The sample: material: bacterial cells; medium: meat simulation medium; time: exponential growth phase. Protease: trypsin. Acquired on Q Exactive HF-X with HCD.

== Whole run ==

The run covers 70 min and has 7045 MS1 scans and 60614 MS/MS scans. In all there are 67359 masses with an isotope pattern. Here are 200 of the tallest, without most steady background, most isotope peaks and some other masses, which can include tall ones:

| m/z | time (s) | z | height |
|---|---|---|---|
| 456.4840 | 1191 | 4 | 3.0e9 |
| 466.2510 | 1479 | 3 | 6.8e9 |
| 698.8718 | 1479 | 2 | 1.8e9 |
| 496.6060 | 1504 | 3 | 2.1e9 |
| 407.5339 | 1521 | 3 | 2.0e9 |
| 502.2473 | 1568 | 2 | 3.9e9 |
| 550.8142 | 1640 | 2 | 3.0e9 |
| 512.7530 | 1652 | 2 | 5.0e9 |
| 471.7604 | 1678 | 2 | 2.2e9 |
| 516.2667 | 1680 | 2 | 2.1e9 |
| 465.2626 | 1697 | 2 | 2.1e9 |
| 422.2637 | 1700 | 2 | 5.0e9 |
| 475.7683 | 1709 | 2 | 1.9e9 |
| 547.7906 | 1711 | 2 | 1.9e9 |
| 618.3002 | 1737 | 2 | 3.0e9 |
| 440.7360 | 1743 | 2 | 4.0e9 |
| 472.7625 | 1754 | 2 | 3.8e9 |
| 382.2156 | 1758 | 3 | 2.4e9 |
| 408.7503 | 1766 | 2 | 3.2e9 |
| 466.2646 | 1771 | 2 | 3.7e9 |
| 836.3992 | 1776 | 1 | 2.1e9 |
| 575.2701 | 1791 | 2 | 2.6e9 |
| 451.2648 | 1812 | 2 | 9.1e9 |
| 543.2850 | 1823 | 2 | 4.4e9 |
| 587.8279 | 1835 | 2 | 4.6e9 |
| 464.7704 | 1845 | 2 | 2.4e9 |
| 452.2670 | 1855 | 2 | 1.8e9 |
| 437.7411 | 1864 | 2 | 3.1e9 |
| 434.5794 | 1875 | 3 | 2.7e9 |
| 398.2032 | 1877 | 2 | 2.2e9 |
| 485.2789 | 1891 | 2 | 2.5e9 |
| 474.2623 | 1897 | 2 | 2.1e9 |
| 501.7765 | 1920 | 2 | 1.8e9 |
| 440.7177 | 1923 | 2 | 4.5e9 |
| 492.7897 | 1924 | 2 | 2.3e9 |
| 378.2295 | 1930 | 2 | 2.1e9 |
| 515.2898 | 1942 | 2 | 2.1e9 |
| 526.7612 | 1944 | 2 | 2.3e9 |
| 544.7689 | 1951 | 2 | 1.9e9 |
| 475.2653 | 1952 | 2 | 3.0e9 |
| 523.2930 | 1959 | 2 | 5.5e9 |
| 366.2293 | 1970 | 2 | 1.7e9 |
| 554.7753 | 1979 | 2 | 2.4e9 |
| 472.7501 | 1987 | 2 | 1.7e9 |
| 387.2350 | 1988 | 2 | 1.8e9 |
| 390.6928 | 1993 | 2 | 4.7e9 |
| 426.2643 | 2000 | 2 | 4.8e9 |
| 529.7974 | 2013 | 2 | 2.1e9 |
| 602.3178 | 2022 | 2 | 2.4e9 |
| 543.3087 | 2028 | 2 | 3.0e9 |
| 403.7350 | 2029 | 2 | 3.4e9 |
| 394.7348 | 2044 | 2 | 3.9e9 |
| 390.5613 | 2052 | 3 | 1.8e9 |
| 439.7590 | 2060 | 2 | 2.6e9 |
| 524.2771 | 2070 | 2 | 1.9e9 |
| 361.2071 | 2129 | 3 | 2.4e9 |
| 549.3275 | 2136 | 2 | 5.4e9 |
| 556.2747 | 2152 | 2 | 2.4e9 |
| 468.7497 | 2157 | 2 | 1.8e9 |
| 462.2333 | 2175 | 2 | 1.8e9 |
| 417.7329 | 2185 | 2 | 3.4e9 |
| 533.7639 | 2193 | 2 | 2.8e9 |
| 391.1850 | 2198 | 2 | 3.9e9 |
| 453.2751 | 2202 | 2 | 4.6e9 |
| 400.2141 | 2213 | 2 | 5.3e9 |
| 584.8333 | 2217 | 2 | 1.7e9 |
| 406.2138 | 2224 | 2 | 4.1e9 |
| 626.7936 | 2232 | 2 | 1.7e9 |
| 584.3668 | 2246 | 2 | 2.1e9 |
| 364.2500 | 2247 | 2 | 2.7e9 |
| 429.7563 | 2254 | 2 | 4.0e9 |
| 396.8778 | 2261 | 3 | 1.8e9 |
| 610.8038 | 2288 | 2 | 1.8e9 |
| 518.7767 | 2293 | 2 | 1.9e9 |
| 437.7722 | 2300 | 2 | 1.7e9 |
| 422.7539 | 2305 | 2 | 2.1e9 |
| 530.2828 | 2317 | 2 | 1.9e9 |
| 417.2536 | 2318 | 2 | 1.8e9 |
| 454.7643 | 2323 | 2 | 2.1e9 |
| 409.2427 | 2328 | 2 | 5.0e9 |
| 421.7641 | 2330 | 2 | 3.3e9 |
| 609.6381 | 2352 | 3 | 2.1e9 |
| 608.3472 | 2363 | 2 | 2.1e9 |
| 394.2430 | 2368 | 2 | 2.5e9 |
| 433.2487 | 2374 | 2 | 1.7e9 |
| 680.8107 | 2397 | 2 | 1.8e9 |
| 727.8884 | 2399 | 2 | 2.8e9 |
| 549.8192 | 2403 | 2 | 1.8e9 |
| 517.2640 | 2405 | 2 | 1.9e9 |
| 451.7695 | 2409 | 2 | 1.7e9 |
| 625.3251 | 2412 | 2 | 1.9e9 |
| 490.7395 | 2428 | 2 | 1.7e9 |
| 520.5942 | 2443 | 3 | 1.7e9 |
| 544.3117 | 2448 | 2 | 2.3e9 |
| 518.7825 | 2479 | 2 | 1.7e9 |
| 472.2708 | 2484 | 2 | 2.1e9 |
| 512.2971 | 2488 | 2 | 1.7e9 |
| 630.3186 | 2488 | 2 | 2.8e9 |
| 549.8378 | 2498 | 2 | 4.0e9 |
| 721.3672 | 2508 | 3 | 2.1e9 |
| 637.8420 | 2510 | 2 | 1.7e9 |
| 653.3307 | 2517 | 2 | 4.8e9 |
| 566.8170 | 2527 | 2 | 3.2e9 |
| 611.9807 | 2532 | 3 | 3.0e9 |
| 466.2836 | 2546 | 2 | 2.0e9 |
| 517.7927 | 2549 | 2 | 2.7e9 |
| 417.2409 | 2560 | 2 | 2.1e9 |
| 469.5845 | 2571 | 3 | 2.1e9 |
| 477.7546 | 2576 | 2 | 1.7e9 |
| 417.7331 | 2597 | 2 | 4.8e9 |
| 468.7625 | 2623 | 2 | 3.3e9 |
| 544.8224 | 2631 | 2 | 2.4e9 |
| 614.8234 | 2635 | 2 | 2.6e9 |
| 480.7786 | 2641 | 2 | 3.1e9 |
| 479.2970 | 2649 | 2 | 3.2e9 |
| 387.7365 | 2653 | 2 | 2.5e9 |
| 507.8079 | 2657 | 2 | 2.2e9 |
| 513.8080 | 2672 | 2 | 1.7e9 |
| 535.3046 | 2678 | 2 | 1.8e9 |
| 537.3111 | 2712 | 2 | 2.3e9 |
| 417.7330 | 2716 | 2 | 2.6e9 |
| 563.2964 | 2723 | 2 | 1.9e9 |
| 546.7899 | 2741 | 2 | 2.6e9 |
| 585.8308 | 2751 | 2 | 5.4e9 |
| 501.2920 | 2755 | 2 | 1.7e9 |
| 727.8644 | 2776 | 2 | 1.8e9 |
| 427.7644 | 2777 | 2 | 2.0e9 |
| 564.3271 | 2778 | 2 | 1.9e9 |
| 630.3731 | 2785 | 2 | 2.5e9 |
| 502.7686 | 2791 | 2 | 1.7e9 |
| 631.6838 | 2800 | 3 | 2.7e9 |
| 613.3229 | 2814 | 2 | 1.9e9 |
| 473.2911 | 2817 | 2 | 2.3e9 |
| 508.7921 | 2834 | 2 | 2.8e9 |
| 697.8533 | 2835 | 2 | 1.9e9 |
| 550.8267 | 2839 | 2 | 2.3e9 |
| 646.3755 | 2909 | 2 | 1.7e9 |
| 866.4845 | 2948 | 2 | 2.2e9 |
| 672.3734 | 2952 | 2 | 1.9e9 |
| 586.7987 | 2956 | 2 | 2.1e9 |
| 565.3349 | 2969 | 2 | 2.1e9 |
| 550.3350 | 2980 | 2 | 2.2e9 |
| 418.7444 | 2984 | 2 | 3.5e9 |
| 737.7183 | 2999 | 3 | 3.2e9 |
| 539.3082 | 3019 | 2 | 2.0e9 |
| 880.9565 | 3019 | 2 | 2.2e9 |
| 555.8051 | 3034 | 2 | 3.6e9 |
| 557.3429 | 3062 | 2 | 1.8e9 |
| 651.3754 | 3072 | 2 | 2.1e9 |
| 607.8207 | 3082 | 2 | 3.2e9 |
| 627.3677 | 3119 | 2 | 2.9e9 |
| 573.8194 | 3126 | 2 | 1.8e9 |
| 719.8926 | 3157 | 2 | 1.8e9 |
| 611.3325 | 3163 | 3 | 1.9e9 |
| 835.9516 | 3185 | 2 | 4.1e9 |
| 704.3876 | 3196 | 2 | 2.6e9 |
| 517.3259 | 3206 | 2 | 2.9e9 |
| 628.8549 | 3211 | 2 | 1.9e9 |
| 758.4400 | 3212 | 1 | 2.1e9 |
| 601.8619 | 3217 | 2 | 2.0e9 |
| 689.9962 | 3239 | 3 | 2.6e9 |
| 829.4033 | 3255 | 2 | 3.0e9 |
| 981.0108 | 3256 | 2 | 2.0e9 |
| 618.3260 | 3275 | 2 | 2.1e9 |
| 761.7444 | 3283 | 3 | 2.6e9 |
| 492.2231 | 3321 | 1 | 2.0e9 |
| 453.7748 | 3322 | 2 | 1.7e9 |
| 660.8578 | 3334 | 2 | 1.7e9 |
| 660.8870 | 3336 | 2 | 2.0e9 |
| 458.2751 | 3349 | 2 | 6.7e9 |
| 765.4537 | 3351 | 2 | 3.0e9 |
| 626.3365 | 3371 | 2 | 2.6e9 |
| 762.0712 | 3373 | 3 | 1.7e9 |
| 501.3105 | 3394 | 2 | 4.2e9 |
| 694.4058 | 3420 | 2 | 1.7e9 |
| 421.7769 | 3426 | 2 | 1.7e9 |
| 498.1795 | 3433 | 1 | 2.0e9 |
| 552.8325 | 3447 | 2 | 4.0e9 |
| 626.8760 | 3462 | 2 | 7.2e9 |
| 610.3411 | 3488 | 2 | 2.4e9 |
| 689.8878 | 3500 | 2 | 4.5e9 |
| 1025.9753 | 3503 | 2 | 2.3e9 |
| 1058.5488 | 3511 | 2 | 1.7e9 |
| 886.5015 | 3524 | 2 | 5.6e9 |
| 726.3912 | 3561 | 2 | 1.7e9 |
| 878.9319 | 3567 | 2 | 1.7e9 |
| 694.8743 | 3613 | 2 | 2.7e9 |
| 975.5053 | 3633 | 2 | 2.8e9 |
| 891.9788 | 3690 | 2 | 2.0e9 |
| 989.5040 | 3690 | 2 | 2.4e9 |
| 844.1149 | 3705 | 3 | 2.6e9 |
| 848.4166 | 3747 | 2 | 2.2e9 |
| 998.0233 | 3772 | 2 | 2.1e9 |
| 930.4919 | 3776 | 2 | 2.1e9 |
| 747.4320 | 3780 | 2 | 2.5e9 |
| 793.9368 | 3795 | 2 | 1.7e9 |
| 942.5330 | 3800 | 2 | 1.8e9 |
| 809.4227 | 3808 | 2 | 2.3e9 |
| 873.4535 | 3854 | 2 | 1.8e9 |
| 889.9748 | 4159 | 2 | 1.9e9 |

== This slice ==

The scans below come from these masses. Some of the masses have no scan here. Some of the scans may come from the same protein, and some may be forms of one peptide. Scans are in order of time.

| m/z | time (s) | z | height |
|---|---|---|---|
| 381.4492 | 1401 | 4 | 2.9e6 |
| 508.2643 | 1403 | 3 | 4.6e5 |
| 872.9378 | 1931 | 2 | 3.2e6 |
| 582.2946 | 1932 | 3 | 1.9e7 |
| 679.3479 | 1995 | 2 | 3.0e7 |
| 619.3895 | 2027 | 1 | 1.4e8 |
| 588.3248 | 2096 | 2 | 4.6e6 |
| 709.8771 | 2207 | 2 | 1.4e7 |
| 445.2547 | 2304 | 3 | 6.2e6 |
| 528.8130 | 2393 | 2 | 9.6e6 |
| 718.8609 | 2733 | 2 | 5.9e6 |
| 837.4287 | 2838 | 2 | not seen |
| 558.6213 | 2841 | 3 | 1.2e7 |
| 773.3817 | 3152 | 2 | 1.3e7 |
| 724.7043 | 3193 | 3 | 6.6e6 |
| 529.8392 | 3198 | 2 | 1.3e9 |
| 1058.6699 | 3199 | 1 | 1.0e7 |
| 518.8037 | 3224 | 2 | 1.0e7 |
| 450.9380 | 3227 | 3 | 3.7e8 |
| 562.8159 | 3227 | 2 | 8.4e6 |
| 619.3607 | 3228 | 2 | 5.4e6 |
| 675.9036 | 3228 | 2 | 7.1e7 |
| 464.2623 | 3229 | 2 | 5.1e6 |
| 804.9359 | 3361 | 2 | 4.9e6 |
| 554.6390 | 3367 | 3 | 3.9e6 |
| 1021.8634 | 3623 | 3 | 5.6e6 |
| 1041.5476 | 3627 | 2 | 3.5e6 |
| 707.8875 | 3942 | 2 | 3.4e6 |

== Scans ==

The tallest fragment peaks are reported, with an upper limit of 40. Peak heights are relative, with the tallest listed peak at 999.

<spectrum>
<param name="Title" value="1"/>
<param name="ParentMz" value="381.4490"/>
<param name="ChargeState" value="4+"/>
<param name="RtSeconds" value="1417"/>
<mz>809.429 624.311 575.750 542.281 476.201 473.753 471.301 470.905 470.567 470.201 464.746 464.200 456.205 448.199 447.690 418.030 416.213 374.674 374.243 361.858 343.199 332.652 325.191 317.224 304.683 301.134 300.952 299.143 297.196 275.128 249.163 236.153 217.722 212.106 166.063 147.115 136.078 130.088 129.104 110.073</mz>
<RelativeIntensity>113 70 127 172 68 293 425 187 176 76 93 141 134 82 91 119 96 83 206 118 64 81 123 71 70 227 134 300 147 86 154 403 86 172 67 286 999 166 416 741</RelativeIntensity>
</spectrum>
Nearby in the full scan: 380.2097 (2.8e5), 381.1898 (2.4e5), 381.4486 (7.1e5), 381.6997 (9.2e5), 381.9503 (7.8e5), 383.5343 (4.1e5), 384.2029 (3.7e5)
Putative peptide: IYYHHSNHPGGLK, firm
Protein: Large ribosomal subunit protein uL13 (rplM, A0A9Q3SY02)
Fragment annotation:
  110.073 H immonium
  129.104 y(1)-H2O
  130.088 y(1)-NH3
  136.078 Y immonium
  147.115 y(1)
  212.106 internal PGG
  236.153 y(5) 2+
  249.163 a(2)
  275.128 internal HH
  301.134 internal YH
  304.683 y(6) 2+
  317.224 y(3)
  325.191 internal PGGL
  361.858 y(10) 3+
  374.243 y(4)
  416.213 y(11) 3+
  464.200 internal YYH
  464.746 y(9)-H2O 2+
  470.567 y(12) 3+
  470.905 y(12) 3+ iso1
  471.301 y(5)
  473.753 y(9) 2+
  542.281 y(10) 2+
  809.429 y(8)

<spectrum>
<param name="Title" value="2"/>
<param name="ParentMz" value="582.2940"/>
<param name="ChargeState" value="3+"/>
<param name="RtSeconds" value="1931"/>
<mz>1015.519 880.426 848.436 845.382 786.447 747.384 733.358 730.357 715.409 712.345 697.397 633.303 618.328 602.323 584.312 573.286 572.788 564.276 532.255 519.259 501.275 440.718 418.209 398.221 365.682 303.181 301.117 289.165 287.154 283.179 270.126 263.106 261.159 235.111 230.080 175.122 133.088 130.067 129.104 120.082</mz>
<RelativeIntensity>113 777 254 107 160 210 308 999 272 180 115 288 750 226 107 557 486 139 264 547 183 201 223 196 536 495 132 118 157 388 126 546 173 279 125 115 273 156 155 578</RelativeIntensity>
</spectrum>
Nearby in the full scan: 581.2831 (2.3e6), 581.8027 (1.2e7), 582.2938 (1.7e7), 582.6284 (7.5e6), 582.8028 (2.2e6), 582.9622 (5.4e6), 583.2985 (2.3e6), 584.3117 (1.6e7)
Putative peptide: SGDKITIANDPTNENR, firm
Protein: Lipoprotein (C122C_1402, A0A9Q3SVV7)
Fragment annotation:
  175.122 y(1)
  289.165 y(2)
  301.117 internal AND
  365.682 y(6) 2+
  418.209 y(3)
  501.275 b(5)
  532.255 y(4)
  584.312 b(6)-H2O
  602.323 b(6)
  633.303 y(5)
  697.397 b(7)-H2O
  712.345 y(6)-H2O
  715.409 b(7)
  730.357 y(6)
  786.447 b(8)
  845.382 y(7)
  1015.519 b(10)

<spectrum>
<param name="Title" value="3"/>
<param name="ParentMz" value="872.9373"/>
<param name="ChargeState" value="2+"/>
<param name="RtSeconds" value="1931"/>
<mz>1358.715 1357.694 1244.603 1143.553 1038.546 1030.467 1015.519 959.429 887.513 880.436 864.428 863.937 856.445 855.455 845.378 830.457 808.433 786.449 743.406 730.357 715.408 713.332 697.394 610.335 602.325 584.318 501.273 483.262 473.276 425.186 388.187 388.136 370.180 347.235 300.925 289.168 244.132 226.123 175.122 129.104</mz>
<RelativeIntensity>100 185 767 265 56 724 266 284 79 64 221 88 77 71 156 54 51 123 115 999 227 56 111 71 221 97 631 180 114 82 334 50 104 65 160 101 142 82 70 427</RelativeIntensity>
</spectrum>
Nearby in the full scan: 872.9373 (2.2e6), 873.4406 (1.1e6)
The same neutral mass as scan 2, in a different charge state and at about the same time. The peaks in common include that scan's b(6), b(7), b(8), b(10), y(1), y(2), y(6) and y(7).
Putative peptide: SGDKITIANDPTNENR, firm
Protein: Lipoprotein (C122C_1402, A0A9Q3SVV7)
Fragment annotation:
  175.122 y(1)
  244.132 internal DK
  289.168 y(2)
  370.180 b(4)-H2O
  388.187 b(4)
  473.276 a(5)
  483.262 b(5)-H2O
  501.273 b(5)
  602.325 b(6)
  697.394 b(7)-H2O
  713.332 y(6)-NH3
  715.408 b(7)
  730.357 y(6)
  786.449 b(8)
  845.378 y(7)
  863.937 prec-H2O 2+
  864.428 prec-NH3 2+
  959.429 y(8)
  1015.519 b(10)
  1030.467 y(9)
  1143.553 y(10)
  1244.603 y(11)
  1357.694 y(12)

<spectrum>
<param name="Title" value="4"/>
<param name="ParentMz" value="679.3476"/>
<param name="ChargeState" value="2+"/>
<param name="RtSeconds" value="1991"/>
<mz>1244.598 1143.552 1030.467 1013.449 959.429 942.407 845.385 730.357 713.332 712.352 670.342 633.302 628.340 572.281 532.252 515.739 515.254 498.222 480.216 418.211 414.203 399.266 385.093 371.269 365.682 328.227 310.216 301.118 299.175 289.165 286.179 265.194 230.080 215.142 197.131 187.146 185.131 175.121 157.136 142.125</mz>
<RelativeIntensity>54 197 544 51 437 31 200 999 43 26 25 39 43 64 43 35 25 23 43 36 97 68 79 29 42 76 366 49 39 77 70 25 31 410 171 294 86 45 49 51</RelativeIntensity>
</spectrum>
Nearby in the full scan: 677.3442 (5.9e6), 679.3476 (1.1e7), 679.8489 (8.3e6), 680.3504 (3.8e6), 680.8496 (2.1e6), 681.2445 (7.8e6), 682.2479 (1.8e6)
Compared with scan 3, the neutral mass is about 387.18 Da lighter. Shared peaks include that scan's y(1), y(2), y(6), y(7), y(8), y(9), y(10) and y(11). Moved by the same mass: that scan's b(6) to 215.142 (b(2) here), b(7) to 328.227 (b(3) here), b(8) to 399.266 (b(4) here), b(10) to 628.340 (b(6) here).
Putative peptide: ITIANDPTNENR, firm
Protein: Lipoprotein (C122C_1402, A0A9Q3SVV7)
Fragment annotation:
  157.136 internal IA-CO
  175.121 y(1)
  185.131 internal IA
  187.146 a(2)
  197.131 b(2)-H2O
  215.142 b(2)
  230.080 internal ND
  286.179 internal TIA
  289.165 y(2)
  299.175 internal IAN
  301.118 internal AND
  310.216 b(3)-H2O
  328.227 b(3)
  365.682 y(6) 2+
  371.269 a(4)
  399.266 b(4)
  414.203 internal IAND
  418.211 y(3)
  480.216 y(8) 2+
  515.739 y(9) 2+
  532.252 y(4)
  572.281 y(10) 2+
  628.340 b(6)
  633.302 y(5)
  670.342 prec-H2O 2+
  712.352 y(6)-H2O
  713.332 y(6)-NH3
  730.357 y(6)
  845.385 y(7)
  942.407 y(8)-NH3
  959.429 y(8)
  1013.449 y(9)-NH3
  1030.467 y(9)
  1143.552 y(10)
  1244.598 y(11)

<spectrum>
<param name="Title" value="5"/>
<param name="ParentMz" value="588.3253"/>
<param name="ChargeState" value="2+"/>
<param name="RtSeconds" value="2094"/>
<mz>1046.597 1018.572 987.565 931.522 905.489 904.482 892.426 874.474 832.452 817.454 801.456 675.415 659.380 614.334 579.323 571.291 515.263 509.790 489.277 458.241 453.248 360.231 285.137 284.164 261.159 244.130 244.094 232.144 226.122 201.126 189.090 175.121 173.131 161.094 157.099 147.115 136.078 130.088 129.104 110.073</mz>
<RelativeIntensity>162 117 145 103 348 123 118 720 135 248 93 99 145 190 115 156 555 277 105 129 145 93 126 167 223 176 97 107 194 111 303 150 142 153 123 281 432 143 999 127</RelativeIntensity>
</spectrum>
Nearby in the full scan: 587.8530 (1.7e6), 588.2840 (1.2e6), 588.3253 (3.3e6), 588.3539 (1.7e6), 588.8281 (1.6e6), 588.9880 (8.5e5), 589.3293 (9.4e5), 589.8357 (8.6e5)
Putative peptide: TSIGGTAVENVK, firm
Protein: Argininosuccinate lyase (argH, A0A9Q3XST6)
Fragment annotation:
  129.104 y(1)-H2O
  130.088 y(1)-NH3
  147.115 y(1)
  161.094 a(2)
  189.090 b(2)
  284.164 b(3)-H2O
  360.231 y(3)
  489.277 y(4)
  579.323 prec-H2O 2+
  659.380 y(6)
  817.454 y(8)
  874.474 y(9)
  987.565 y(10)

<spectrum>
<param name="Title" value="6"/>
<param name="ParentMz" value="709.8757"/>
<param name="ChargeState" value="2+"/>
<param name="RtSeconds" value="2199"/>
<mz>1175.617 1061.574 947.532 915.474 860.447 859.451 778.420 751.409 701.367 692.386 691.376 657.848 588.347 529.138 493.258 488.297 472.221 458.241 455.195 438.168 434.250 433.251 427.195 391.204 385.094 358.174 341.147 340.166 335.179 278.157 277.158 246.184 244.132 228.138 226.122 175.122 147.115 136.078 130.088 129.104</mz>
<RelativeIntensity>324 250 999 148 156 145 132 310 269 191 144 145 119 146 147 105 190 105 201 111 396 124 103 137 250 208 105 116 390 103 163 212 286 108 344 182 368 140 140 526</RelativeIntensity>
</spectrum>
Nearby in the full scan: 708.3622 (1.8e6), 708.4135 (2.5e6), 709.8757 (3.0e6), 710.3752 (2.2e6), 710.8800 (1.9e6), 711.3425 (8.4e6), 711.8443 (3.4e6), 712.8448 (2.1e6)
Putative peptide: DKNNPVYQDVVK, firm
Protein: Lipoprotein (C122C_1402, A0A9Q3SVV7)
Fragment annotation:
  129.104 y(1)-H2O
  130.088 y(1)-NH3
  136.078 Y immonium
  147.115 y(1)
  226.122 b(2)-H2O
  244.132 b(2)
  246.184 y(2)
  340.166 b(3)-H2O
  341.147 b(3)-NH3
  358.174 b(3)
  391.204 internal VYQ
  455.195 b(4)-NH3
  472.221 b(4)
  588.347 y(5)
  701.367 prec-NH3 2+
  751.409 y(6)
  947.532 y(8)
  1061.574 y(9)
  1175.617 y(10)

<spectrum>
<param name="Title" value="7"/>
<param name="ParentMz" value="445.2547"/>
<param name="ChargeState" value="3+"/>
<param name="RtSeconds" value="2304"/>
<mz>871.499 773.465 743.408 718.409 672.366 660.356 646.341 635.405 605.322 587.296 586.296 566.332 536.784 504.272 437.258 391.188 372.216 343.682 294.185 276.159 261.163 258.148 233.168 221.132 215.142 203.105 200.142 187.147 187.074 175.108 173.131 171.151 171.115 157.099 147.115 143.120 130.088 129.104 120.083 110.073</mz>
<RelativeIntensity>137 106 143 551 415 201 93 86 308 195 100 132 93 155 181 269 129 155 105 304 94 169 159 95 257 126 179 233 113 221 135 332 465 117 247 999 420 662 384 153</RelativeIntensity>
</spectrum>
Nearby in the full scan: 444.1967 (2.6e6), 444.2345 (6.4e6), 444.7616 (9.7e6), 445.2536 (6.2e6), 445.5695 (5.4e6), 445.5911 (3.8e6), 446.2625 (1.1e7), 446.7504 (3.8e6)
Putative peptide: TTFLAKPGEIEK, good
Protein: Large ribosomal subunit protein uL13 (rplM, A0A9Q3SY02)
Fragment annotation:
  120.083 F immonium
  129.104 y(1)-H2O
  130.088 y(1)-NH3
  147.115 y(1)
  175.108 a(2)
  203.105 b(2)
  258.148 y(2)-H2O
  276.159 y(2)
  372.216 y(3)-NH3
  566.332 y(10) 2+
  672.366 y(6)
  871.499 y(8)

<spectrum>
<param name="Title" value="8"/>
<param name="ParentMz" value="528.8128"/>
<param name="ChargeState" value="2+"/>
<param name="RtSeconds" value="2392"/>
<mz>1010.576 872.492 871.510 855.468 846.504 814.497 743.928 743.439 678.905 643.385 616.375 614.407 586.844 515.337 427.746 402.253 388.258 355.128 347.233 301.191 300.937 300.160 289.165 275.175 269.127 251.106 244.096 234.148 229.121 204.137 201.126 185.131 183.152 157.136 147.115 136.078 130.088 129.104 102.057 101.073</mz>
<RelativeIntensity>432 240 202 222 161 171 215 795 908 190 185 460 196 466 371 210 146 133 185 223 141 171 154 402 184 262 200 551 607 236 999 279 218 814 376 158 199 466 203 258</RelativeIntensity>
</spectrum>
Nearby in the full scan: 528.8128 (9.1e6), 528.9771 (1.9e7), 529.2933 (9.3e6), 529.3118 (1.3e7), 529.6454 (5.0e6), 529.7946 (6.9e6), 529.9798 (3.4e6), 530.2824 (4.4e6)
Putative peptide: ALQQDLIAGK, firm
Protein: Argininosuccinate lyase (argH, A0A9Q3XST6)
Fragment annotation:
  101.073 Q immonium
  129.104 y(1)-H2O
  130.088 y(1)-NH3
  147.115 y(1)
  157.136 a(2)
  185.131 b(2)
  204.137 y(2)
  275.175 y(3)
  388.258 y(4)
  427.746 y(8)-H2O 2+
  616.375 y(6)
  855.468 y(8)-NH3
  872.492 y(8)

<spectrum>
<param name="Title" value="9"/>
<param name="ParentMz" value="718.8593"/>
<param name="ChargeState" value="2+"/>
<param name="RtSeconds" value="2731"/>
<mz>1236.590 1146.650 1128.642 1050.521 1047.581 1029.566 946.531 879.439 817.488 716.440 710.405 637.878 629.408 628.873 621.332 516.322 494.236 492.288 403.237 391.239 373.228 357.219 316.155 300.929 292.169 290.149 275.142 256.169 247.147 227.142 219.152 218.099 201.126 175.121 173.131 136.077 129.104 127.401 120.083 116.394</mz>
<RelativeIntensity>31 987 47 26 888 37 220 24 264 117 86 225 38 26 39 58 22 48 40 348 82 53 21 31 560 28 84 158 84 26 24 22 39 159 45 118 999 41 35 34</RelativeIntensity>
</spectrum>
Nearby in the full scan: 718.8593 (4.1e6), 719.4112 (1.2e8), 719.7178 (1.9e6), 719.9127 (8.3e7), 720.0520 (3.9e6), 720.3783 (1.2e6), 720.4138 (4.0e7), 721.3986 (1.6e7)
Putative peptide: VTDANTDIISEMK, good
Protein: Two-component system regulatory protein YycI (KIJ12_00315, A0A9Q3SVK0)
Fragment annotation:
  129.104 y(1)-H2O
  173.131 a(2)
  201.126 b(2)
  316.155 b(3)
  494.236 y(4)
  1050.521 y(9)
  1236.590 y(11)
Likely co-fragmented peptide: YKVTETSLLLDR, 2+, precursor 719.41. Ions: y(1) 175.121, y(2) 290.149, b(2) 292.169, b(3) 391.239, y(3) 403.237, b(4) 492.288, y(4) 516.322, b(5) 621.332, y(5) 629.408, y(6) 716.440, y(7) 817.488, y(8) 946.531, y(9) 1047.581, y(10) 1146.650

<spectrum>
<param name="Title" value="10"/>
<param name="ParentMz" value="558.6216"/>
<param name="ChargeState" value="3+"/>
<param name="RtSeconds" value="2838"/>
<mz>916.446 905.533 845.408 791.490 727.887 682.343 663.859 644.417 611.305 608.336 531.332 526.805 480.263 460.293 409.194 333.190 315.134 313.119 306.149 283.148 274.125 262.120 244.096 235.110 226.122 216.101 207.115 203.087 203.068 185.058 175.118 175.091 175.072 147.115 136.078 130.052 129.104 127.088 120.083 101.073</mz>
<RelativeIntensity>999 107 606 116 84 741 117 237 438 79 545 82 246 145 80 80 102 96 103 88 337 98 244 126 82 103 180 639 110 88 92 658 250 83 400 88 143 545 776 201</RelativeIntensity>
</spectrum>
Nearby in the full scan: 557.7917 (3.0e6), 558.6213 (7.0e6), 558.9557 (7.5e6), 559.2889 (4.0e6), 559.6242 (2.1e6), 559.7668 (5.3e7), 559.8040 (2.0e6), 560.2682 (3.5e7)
Putative peptide: DSQQYFNFIAANKK, firm
Protein: Lipoprotein (C122C_1402, A0A9Q3SVV7)
Fragment annotation:
  101.073 Q immonium
  120.083 F immonium
  129.104 y(1)-H2O
  136.078 Y immonium
  147.115 y(1)
  175.072 a(2)
  185.058 b(2)-H2O
  203.068 b(2)
  313.119 b(3)-H2O
  409.194 internal FNF
  460.293 y(4)
  526.805 y(9) 2+
  531.332 y(5)
  608.336 y(10) 2+
  644.417 y(6)
  663.859 y(11)-NH3 2+
  727.887 y(12)-NH3 2+
  791.490 y(7)
  905.533 y(8)

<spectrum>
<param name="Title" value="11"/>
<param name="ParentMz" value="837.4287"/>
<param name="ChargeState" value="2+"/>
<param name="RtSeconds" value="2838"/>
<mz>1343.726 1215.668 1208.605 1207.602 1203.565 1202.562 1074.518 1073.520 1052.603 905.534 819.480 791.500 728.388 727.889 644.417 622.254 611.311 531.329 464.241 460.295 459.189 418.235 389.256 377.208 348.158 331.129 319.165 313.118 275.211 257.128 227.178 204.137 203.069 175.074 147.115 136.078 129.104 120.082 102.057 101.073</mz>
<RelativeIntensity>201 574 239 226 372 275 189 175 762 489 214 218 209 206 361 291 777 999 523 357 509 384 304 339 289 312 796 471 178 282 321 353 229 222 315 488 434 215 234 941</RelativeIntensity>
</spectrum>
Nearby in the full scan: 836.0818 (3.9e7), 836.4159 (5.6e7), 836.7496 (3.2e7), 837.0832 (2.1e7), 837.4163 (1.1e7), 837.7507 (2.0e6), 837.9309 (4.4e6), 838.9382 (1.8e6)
Same neutral mass as scan 10, in a different charge state and at about the same time. Recurring here: scan 10's b(2), y(1), y(4), y(5), y(6) and y(8).
Putative peptide: DSQQYFNFIAANKK, firm
Protein: Lipoprotein (C122C_1402, A0A9Q3SVV7)
Fragment annotation:
  101.073 Q immonium
  120.082 F immonium
  129.104 y(1)-H2O
  136.078 Y immonium
  147.115 y(1)
  175.074 a(2)
  203.069 b(2)
  257.128 internal QQ
  275.211 y(2)
  313.118 b(3)-H2O
  331.129 b(3)
  389.256 y(3)
  459.189 b(4)
  460.295 y(4)
  531.329 y(5)
  622.254 b(5)
  644.417 y(6)
  727.889 y(12)-NH3 2+
  728.388 y(12)-NH3 2+ iso1
  905.534 y(8)
  1052.603 y(9)
  1215.668 y(10)
  1343.726 y(11)

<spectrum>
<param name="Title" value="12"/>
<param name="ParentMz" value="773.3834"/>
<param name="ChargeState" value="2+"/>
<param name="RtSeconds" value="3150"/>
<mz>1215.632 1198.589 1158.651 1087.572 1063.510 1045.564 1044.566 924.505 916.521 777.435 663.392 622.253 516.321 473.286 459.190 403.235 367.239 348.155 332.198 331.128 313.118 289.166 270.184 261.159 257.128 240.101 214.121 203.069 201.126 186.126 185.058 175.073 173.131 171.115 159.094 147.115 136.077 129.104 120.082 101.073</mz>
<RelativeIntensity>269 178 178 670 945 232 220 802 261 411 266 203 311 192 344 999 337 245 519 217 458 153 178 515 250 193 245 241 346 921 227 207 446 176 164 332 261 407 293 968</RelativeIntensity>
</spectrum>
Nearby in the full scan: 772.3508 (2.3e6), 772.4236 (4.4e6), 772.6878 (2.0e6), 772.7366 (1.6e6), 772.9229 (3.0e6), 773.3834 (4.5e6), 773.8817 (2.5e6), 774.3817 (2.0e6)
Against scan 11, this peptide measures about 128.09 Da lighter. Recurring here: that scan's b(2), b(3), b(4), b(5) and y(1). Shifted by that mass: scan 11's y(3) to 261.159 (y(2) here), y(4) to 332.198 (y(3) here), y(5) to 403.235 (y(4) here), y(6) to 516.321 (y(5) here), y(8) to 777.435 (y(7) here).
Putative peptide: DSQQYFNFIAANK, firm
Protein: Lipoprotein (C122C_1402, A0A9Q3SVV7)
Fragment annotation:
  101.073 Q immonium
  120.082 F immonium
  129.104 y(1)-H2O
  136.077 Y immonium
  147.115 y(1)
  175.073 a(2)
  185.058 b(2)-H2O
  203.069 b(2)
  257.128 internal QQ
  261.159 y(2)
  313.118 b(3)-H2O
  331.128 b(3)
  332.198 y(3)
  403.235 y(4)
  459.190 b(4)
  516.321 y(5)
  622.253 b(5)
  663.392 y(6)
  777.435 y(7)
  924.505 y(8)
  1087.572 y(9)
  1215.632 y(10)

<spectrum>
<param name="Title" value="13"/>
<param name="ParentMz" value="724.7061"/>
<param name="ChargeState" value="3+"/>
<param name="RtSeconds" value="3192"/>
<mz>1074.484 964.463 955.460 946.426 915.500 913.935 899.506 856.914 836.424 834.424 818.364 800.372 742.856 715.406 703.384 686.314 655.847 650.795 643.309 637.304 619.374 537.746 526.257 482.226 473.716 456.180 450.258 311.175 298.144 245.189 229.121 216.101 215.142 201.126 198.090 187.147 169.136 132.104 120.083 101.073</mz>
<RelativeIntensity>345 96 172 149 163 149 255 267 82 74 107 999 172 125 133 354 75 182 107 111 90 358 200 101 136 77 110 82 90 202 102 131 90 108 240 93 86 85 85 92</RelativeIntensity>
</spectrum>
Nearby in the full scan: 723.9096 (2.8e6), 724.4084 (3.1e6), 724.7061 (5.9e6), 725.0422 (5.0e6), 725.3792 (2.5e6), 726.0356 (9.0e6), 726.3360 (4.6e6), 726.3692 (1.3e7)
Putative peptide: AGSEHGHAAQQPEALDINTLI, firm
Protein: Large ribosomal subunit protein uL13 (rplM, A0A9Q3SY02)
Fragment annotation:
  101.073 a(2)
  132.104 y(1)
  187.147 internal TL-CO
  198.090 b(3)-H2O
  201.126 internal LD-CO
  215.142 internal TL
  216.101 b(3)
  229.121 internal LD
  245.189 y(2)
  298.144 internal PEA
  473.716 b(10) 2+
  526.257 internal PEALD
  537.746 b(11) 2+
  650.795 b(13) 2+
  686.314 b(14) 2+
  742.856 b(15) 2+
  800.372 b(16) 2+
  818.364 b(9)
  856.914 b(17) 2+
  913.935 b(18) 2+
  946.426 b(10)
  955.460 b(19)-H2O 2+
  964.463 b(19) 2+
  1074.484 b(11)

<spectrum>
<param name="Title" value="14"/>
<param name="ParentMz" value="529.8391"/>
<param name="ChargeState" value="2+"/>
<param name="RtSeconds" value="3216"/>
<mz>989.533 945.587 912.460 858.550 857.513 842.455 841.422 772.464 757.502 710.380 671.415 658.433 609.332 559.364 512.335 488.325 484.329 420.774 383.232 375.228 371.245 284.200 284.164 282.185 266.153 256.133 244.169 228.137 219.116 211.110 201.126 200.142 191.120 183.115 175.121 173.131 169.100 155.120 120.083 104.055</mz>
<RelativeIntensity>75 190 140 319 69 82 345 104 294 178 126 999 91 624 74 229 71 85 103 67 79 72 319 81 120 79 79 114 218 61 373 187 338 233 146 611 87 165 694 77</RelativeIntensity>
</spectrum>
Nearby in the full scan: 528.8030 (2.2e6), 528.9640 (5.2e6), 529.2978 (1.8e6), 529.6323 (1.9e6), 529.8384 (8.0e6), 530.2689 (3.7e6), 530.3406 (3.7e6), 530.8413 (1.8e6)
Putative peptide: LSTVVASILR, firm
Protein: Large ribosomal subunit protein uL13 (rplM, A0A9Q3SY02)
Fragment annotation:
  173.131 a(2)
  175.121 y(1)
  183.115 b(2)-H2O
  201.126 b(2)
  284.164 b(3)-H2O
  383.232 b(4)-H2O
  420.774 y(8)-H2O 2+
  488.325 y(4)
  559.364 y(5)
  658.433 y(6)
  757.502 y(7)
  858.550 y(8)
  945.587 y(9)

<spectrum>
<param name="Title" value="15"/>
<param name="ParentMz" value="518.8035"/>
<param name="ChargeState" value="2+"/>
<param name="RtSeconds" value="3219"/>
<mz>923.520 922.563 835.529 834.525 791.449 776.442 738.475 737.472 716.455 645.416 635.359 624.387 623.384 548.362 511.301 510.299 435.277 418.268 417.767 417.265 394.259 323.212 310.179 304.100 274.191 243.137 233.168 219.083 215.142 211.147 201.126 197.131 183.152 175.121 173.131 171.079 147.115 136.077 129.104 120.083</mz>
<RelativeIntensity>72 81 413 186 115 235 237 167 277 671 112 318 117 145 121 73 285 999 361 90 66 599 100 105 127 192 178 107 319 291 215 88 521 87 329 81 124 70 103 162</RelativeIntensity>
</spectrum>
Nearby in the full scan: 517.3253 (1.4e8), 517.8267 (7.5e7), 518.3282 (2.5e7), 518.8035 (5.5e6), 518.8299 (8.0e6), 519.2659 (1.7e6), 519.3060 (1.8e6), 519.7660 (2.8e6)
Putative peptide: IFTGMLGGLK, good
Protein: Argininosuccinate lyase (argH, A0A9Q3XST6)
Fragment annotation:
  120.083 F immonium
  147.115 y(1)
  233.168 a(2)
  776.442 y(8)
  923.520 y(9)

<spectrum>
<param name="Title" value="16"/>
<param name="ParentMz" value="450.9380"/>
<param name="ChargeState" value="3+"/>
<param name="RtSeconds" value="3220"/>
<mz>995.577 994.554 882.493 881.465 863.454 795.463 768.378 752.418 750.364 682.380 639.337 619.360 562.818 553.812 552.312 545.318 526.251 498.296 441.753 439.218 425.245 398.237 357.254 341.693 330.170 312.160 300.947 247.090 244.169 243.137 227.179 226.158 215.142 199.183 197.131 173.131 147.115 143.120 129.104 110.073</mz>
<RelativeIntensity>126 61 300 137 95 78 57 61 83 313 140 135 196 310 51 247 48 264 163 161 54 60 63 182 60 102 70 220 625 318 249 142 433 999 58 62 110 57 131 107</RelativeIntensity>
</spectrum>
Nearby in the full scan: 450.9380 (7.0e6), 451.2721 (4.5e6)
Putative peptide: LLELSIHGMLPK, firm
Protein: Large ribosomal subunit protein uL13 (rplM, A0A9Q3SY02)
Fragment annotation:
  110.073 H immonium
  129.104 y(1)-H2O
  147.115 y(1)
  199.183 a(2)
  215.142 internal LE-CO
  226.158 y(2)-H2O
  227.179 b(2)
  243.137 internal LE
  244.169 y(2)
  312.160 internal ELS-H2O
  330.170 internal ELS
  341.693 y(6) 2+
  357.254 y(3)
  398.237 y(7) 2+
  439.218 internal IHGM
  441.753 y(8) 2+
  498.296 y(9) 2+
  545.318 y(5)
  553.812 y(10)-H2O 2+
  562.818 y(10) 2+
  619.360 y(11) 2+
  682.380 y(6)
  795.463 y(7)
  882.493 y(8)
  994.554 b(9)
  995.577 y(9)

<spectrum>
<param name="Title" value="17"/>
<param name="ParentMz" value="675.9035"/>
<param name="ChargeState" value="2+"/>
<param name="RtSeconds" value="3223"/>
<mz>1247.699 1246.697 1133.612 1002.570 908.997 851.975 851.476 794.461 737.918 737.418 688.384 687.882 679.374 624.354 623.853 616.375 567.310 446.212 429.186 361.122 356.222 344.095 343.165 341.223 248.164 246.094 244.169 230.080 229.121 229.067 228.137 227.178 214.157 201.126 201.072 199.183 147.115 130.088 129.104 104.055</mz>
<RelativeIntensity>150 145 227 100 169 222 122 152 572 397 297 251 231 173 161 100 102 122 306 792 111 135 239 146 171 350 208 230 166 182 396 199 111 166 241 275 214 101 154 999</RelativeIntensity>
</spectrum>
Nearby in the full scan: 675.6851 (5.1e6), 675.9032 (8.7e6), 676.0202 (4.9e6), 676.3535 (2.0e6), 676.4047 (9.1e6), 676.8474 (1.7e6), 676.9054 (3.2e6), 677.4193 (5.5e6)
The same neutral mass as scan 16, at another charge and at about the same time. Recurring here: scan 16's b(2), y(1) and y(2).
Putative peptide: LLELSIHGMLPK, good
Protein: Large ribosomal subunit protein uL13 (rplM, A0A9Q3SY02)
Fragment annotation:
  104.055 M immonium
  130.088 y(1)-NH3
  147.115 y(1)
  199.183 a(2)
  227.178 b(2)
  244.169 y(2)
  356.222 b(3)

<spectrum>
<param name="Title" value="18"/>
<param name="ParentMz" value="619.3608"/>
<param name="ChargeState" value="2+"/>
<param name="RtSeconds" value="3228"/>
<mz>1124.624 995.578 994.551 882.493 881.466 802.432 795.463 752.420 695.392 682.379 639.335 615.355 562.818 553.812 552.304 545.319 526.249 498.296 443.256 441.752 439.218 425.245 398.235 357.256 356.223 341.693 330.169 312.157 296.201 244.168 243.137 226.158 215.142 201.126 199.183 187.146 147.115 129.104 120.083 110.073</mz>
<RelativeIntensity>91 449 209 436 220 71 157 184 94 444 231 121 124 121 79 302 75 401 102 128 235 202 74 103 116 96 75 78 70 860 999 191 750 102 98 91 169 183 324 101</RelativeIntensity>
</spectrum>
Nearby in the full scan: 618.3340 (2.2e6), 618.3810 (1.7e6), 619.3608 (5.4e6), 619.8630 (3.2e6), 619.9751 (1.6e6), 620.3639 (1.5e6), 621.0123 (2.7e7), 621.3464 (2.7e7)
Against scan 16, this peptide measures about 113.09 Da lighter. The two peak together, so the shorter may have broken off the longer in the ion source. Recurring here: scan 16's y(6) 2+, y(7), y(7) 2+, y(8), y(8) 2+, y(9), y(9) 2+ and y(10) 2+. Moved by the same mass: that scan's b(9) to 881.466 (b(8) here).
Putative peptide: LELSIHGMLPK, firm
Protein: Large ribosomal subunit protein uL13 (rplM, A0A9Q3SY02)
Fragment annotation:
  110.073 H immonium
  129.104 y(1)-H2O
  147.115 y(1)
  201.126 internal LS
  215.142 a(2)
  226.158 y(2)-H2O
  243.137 b(2)
  244.168 y(2)
  312.157 internal ELS-H2O
  330.169 internal ELS
  341.693 y(6) 2+
  356.223 b(3)
  357.256 y(3)
  398.235 y(7) 2+
  425.245 b(4)-H2O
  439.218 internal IHGM
  441.752 y(8) 2+
  443.256 b(4)
  498.296 y(9) 2+
  545.319 y(5)
  553.812 y(10)-H2O 2+
  562.818 y(10) 2+
  682.379 y(6)
  795.463 y(7)
  881.466 b(8)
  882.493 y(8)
  994.551 b(9)
  995.578 y(9)
  1124.624 y(10)

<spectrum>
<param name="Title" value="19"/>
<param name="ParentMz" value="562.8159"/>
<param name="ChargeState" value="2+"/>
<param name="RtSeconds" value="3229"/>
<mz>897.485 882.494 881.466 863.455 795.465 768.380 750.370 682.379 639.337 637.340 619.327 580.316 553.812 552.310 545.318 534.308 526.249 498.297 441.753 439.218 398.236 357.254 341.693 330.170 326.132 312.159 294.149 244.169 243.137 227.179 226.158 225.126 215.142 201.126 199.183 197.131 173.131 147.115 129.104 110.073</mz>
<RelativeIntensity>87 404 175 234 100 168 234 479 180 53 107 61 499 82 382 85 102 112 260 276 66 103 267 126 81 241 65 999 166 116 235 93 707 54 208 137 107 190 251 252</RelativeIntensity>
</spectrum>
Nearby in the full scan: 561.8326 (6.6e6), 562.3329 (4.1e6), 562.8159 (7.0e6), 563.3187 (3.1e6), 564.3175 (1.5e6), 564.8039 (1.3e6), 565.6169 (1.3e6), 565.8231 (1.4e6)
Relative to scan 18, the neutral mass is about 113.09 Da lighter. The two peak together, so the shorter may have broken off the longer in the ion source. Recurring here: scan 18's y(5), y(6), y(6) 2+, y(7), y(7) 2+, y(8), y(8) 2+ and y(9) 2+. Shifted by that mass: scan 18's b(3) to 243.137 (b(2) here), b(4) to 330.170 (b(3) here), b(8) to 768.380 (b(7) here), b(9) to 881.466 (b(8) here).
Putative peptide: ELSIHGMLPK, firm
Protein: Large ribosomal subunit protein uL13 (rplM, A0A9Q3SY02)
Fragment annotation:
  110.073 H immonium
  129.104 y(1)-H2O
  147.115 y(1)
  173.131 internal LS-CO
  201.126 internal LS
  215.142 a(2)
  225.126 b(2)-H2O
  226.158 y(2)-H2O
  243.137 b(2)
  244.169 y(2)
  312.159 b(3)-H2O
  326.132 internal HGM
  330.170 b(3)
  341.693 y(6) 2+
  357.254 y(3)
  398.236 y(7) 2+
  439.218 internal IHGM
  441.753 y(8) 2+
  498.297 y(9) 2+
  545.318 y(5)
  553.812 prec-H2O 2+
  580.316 b(5)
  619.327 b(6)-H2O
  637.340 b(6)
  682.379 y(6)
  750.370 b(7)-H2O
  768.380 b(7)
  795.465 y(7)
  863.455 b(8)-H2O
  881.466 b(8)
  882.494 y(8)

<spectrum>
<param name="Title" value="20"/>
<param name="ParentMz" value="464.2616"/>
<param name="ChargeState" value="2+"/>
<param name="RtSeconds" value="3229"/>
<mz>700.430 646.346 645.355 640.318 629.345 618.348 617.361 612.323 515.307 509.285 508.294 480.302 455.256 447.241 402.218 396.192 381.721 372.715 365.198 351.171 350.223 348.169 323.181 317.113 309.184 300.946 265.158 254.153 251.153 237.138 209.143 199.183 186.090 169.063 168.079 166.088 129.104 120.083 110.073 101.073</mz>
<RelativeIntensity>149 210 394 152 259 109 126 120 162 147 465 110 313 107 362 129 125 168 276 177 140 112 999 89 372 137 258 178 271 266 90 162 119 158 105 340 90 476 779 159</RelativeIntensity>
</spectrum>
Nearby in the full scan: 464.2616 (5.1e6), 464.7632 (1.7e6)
Putative peptide: QGLNLHVF, firm
Protein: Large ribosomal subunit protein uL13 (rplM, A0A9Q3SY02)
Fragment annotation:
  101.073 a(1)
  110.073 H immonium
  120.083 F immonium
  166.088 y(1)
  168.079 b(2)-H2O
  169.063 b(2)-NH3
  186.090 b(2)
  209.143 internal HV-CO
  237.138 internal HV
  251.153 internal LH
  265.158 y(2)
  323.181 b(6)-H2O 2+
  350.223 internal LHV
  365.198 internal NLH
  372.715 b(7)-H2O 2+
  381.721 b(7) 2+
  396.192 b(4)-NH3
  402.218 y(3)
  455.256 prec-H2O 2+
  508.294 b(5)-H2O
  515.307 y(4)
  612.323 y(5)-NH3
  629.345 y(5)
  645.355 b(6)-H2O

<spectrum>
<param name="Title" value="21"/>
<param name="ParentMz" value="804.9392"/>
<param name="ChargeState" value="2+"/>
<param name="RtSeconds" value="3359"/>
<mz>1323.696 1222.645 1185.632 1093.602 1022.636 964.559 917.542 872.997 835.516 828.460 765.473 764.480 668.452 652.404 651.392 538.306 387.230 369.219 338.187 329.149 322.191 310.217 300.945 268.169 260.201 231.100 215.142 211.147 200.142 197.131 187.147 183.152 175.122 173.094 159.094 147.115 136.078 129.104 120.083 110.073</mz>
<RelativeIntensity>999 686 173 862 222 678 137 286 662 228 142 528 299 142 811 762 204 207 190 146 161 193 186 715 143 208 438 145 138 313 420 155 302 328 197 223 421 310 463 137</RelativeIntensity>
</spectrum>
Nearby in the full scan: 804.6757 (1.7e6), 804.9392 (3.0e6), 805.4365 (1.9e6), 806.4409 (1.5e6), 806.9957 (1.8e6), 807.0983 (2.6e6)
Putative peptide: ATITEEEAIISLYR, firm
Protein: Two-component system regulatory protein YycI (KIJ12_00315, A0A9Q3SVK0)
Fragment annotation:
  136.078 Y immonium
  173.094 b(2)
  175.122 y(1)
  187.147 internal TI-CO
  197.131 internal TI-H2O
  215.142 internal TI
  231.100 internal TE
  268.169 b(3)-H2O
  338.187 y(2)
  369.219 b(4)-H2O
  387.230 b(4)
  538.306 y(4)
  651.392 y(5)
  764.480 y(6)
  835.516 y(7)
  964.559 y(8)
  1093.602 y(9)
  1222.645 y(10)
  1323.696 y(11)

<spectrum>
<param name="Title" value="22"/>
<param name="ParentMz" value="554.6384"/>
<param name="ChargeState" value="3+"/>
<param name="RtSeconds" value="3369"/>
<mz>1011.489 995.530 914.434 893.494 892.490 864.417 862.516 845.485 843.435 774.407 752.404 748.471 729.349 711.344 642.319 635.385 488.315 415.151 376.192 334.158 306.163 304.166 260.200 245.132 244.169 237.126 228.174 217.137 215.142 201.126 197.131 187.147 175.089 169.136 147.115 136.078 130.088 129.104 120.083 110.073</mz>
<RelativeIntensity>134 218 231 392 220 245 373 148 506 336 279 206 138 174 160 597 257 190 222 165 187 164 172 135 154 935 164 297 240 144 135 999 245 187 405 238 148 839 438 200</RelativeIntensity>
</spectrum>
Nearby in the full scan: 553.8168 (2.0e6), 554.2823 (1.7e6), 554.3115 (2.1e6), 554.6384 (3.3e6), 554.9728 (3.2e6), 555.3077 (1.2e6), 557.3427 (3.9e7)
Putative peptide: unassigned

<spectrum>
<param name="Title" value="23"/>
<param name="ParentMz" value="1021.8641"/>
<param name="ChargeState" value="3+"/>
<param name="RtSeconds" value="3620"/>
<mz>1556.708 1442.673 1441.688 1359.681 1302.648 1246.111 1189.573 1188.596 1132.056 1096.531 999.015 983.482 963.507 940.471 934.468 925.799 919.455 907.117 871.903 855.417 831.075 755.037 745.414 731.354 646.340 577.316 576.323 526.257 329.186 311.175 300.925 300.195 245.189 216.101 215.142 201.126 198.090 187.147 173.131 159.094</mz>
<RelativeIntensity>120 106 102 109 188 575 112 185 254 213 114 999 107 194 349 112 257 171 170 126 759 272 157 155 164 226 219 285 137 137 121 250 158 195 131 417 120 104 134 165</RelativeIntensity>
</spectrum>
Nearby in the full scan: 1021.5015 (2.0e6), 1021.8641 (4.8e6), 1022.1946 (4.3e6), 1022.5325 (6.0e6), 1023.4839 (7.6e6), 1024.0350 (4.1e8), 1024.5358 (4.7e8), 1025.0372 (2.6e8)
Compared with scan 13, this peptide measures about 891.47 Da heavier. The peaks in common include scan 13's y(2). Shifted by that mass, divided by the ion's charge: scan 13's b(10) 2+ to 919.455 (b(18) 2+ here), b(11) 2+ to 983.482 (b(19) 2+ here), b(13) 2+ to 1096.531 (b(21) 2+ here), b(14) 2+ to 1132.056 (b(22) 2+ here), b(15) 2+ to 1188.596 (b(23) 2+ here).
Putative peptide: (pyro)-QGLNLHVFAGSEHGHAAQQPEALDINTLI, good
Protein: Large ribosomal subunit protein uL13 (rplM, A0A9Q3SY02)
Fragment annotation:
  198.090 internal AGS-H2O
  216.101 internal AGS
  245.189 y(2)
  311.175 internal INT-H2O
  329.186 internal INT
  526.257 internal PEALD
  646.340 b(6)
  745.414 b(7)
  855.417 b(17) 2+
  919.455 b(18) 2+
  963.507 b(9)
  983.482 b(19) 2+
  1096.531 b(21) 2+
  1132.056 b(22) 2+
  1188.596 b(23) 2+
  1246.111 b(24) 2+
  1302.648 b(25) 2+
  1359.681 b(26) 2+

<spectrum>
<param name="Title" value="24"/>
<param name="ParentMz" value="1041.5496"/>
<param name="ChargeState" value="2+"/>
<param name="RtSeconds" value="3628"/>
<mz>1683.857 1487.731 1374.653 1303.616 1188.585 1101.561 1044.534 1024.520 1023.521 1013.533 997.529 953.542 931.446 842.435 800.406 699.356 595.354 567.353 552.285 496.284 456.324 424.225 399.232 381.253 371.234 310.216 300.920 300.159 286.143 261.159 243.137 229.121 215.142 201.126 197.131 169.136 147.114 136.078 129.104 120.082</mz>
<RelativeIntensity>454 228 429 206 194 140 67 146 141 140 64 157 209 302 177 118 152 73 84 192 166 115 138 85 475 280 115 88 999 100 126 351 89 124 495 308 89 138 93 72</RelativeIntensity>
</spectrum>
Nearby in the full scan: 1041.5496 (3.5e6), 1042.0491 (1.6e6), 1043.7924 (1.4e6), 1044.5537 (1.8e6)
Putative peptide: VEGLPVIADSGIMTFQYNK, firm
Protein: Two-component system regulatory protein YycI (KIJ12_00315, A0A9Q3SVK0)
Fragment annotation:
  120.082 F immonium
  129.104 y(1)-H2O
  136.078 Y immonium
  147.114 y(1)
  169.136 internal PV-CO
  197.131 internal PV
  201.126 a(2)
  229.121 b(2)
  261.159 y(2)
  286.143 b(3)
  300.159 internal EGL
  310.216 internal LPV
  371.234 a(4)
  381.253 internal PVIA
  399.232 b(4)
  424.225 y(3)
  496.284 b(5)
  552.285 y(4)
  595.354 b(6)
  699.356 y(5)
  800.406 y(6)
  842.435 y(15) 2+
  931.446 y(7)
  1044.534 y(8)
  1101.561 y(9)
  1188.585 y(10)
  1303.616 y(11)
  1374.653 y(12)
  1487.731 y(13)
  1683.857 y(15)

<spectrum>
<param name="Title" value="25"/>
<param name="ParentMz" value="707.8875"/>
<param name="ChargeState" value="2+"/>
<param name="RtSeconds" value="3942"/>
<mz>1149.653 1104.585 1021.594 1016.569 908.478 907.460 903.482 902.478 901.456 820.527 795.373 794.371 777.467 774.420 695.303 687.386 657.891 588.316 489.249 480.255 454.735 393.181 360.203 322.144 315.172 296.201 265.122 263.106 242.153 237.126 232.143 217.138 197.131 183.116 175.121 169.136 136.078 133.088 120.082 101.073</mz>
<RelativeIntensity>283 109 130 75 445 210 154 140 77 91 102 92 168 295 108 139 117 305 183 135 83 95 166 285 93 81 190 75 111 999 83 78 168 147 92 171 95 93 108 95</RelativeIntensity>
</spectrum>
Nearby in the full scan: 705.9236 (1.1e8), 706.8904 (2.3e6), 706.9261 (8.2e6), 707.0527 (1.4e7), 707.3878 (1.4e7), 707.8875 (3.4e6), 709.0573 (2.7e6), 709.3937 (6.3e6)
Putative peptide: TYGALMALLTTMK selected as M+1, firm
Protein: Argininosuccinate lyase (argH, A0A9Q3XST6)
Fragment annotation:
  136.078 Y immonium
  237.126 a(2)
  242.153 internal GAL
  265.122 b(2)
  322.144 b(3)
  393.181 b(4)
  480.255 y(4)
  777.467 y(7)
  1021.594 y(9)
  1149.653 y(11)

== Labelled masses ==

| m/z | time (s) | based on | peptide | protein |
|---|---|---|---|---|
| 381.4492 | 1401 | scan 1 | IYYHHSNHPGGLK | rplM |
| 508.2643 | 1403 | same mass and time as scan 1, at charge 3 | IYYHHSNHPGGLK | rplM |
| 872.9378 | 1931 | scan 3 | SGDKITIANDPTNENR | Lipoprotein (A0A9Q3SVV7) |
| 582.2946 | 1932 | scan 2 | SGDKITIANDPTNENR | Lipoprotein (A0A9Q3SVV7) |
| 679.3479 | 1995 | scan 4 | ITIANDPTNENR | Lipoprotein (A0A9Q3SVV7) |
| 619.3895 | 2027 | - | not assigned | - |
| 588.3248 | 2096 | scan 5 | TSIGGTAVENVK | argH |
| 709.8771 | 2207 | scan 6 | DKNNPVYQDVVK | Lipoprotein (A0A9Q3SVV7) |
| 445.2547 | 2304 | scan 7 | TTFLAKPGEIEK | rplM |
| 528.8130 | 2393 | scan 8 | ALQQDLIAGK | argH |
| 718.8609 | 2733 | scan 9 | VTDANTDIISEMK | Two-component system regulatory protein YycI (A0A9Q3SVK0) |
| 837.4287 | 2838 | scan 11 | DSQQYFNFIAANKK | Lipoprotein (A0A9Q3SVV7) |
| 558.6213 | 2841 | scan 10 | DSQQYFNFIAANKK | Lipoprotein (A0A9Q3SVV7) |
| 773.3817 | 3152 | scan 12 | DSQQYFNFIAANK | Lipoprotein (A0A9Q3SVV7) |
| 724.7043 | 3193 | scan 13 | AGSEHGHAAQQPEALDINTLI | rplM |
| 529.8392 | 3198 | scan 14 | LSTVVASILR | rplM |
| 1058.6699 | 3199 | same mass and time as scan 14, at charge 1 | LSTVVASILR | rplM |
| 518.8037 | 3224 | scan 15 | IFTGMLGGLK | argH |
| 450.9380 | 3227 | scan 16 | LLELSIHGMLPK | rplM |
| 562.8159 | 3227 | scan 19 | ELSIHGMLPK | rplM |
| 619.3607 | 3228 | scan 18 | LELSIHGMLPK | rplM |
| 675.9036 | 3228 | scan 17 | LLELSIHGMLPK | rplM |
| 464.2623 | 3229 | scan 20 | QGLNLHVF | rplM |
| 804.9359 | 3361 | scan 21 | ATITEEEAIISLYR | Two-component system regulatory protein YycI (A0A9Q3SVK0) |
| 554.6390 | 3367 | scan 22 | not assigned | - |
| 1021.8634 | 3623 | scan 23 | (pyro)-QGLNLHVFAGSEHGHAAQQPEALDINTLI | rplM |
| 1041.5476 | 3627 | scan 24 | VEGLPVIADSGIMTFQYNK | Two-component system regulatory protein YycI (A0A9Q3SVK0) |
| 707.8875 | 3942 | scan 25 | TYGALMALLTTMK selected as M+1 | argH |

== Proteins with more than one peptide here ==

- Scans 1, 7, 13, 14, 16, 17, 18, 19, 20 and 23: 9 peptides of Large ribosomal subunit protein uL13 (rplM, A0A9Q3SY02). These scans cover residues 3-14, 29-38, 74-86, 101-112 and 119-147 of its 147 residues.
- Scans 2, 3, 4, 6, 10, 11 and 12: 5 peptides of Lipoprotein (C122C_1402, A0A9Q3SVV7). These scans cover residues 134-149 and 228-253 of its 280 residues.
- Scans 5, 8, 15 and 25: 4 peptides of Argininosuccinate lyase (argH, A0A9Q3XST6). These scans cover residues 67-76, 301-313, 343-352 and 437-448 of its 461 residues.
- Scans 9, 21 and 24: 3 peptides of Two-component system regulatory protein YycI (KIJ12_00315, A0A9Q3SVK0). These scans cover residues 35-47, 142-160 and 183-196 of its 254 residues.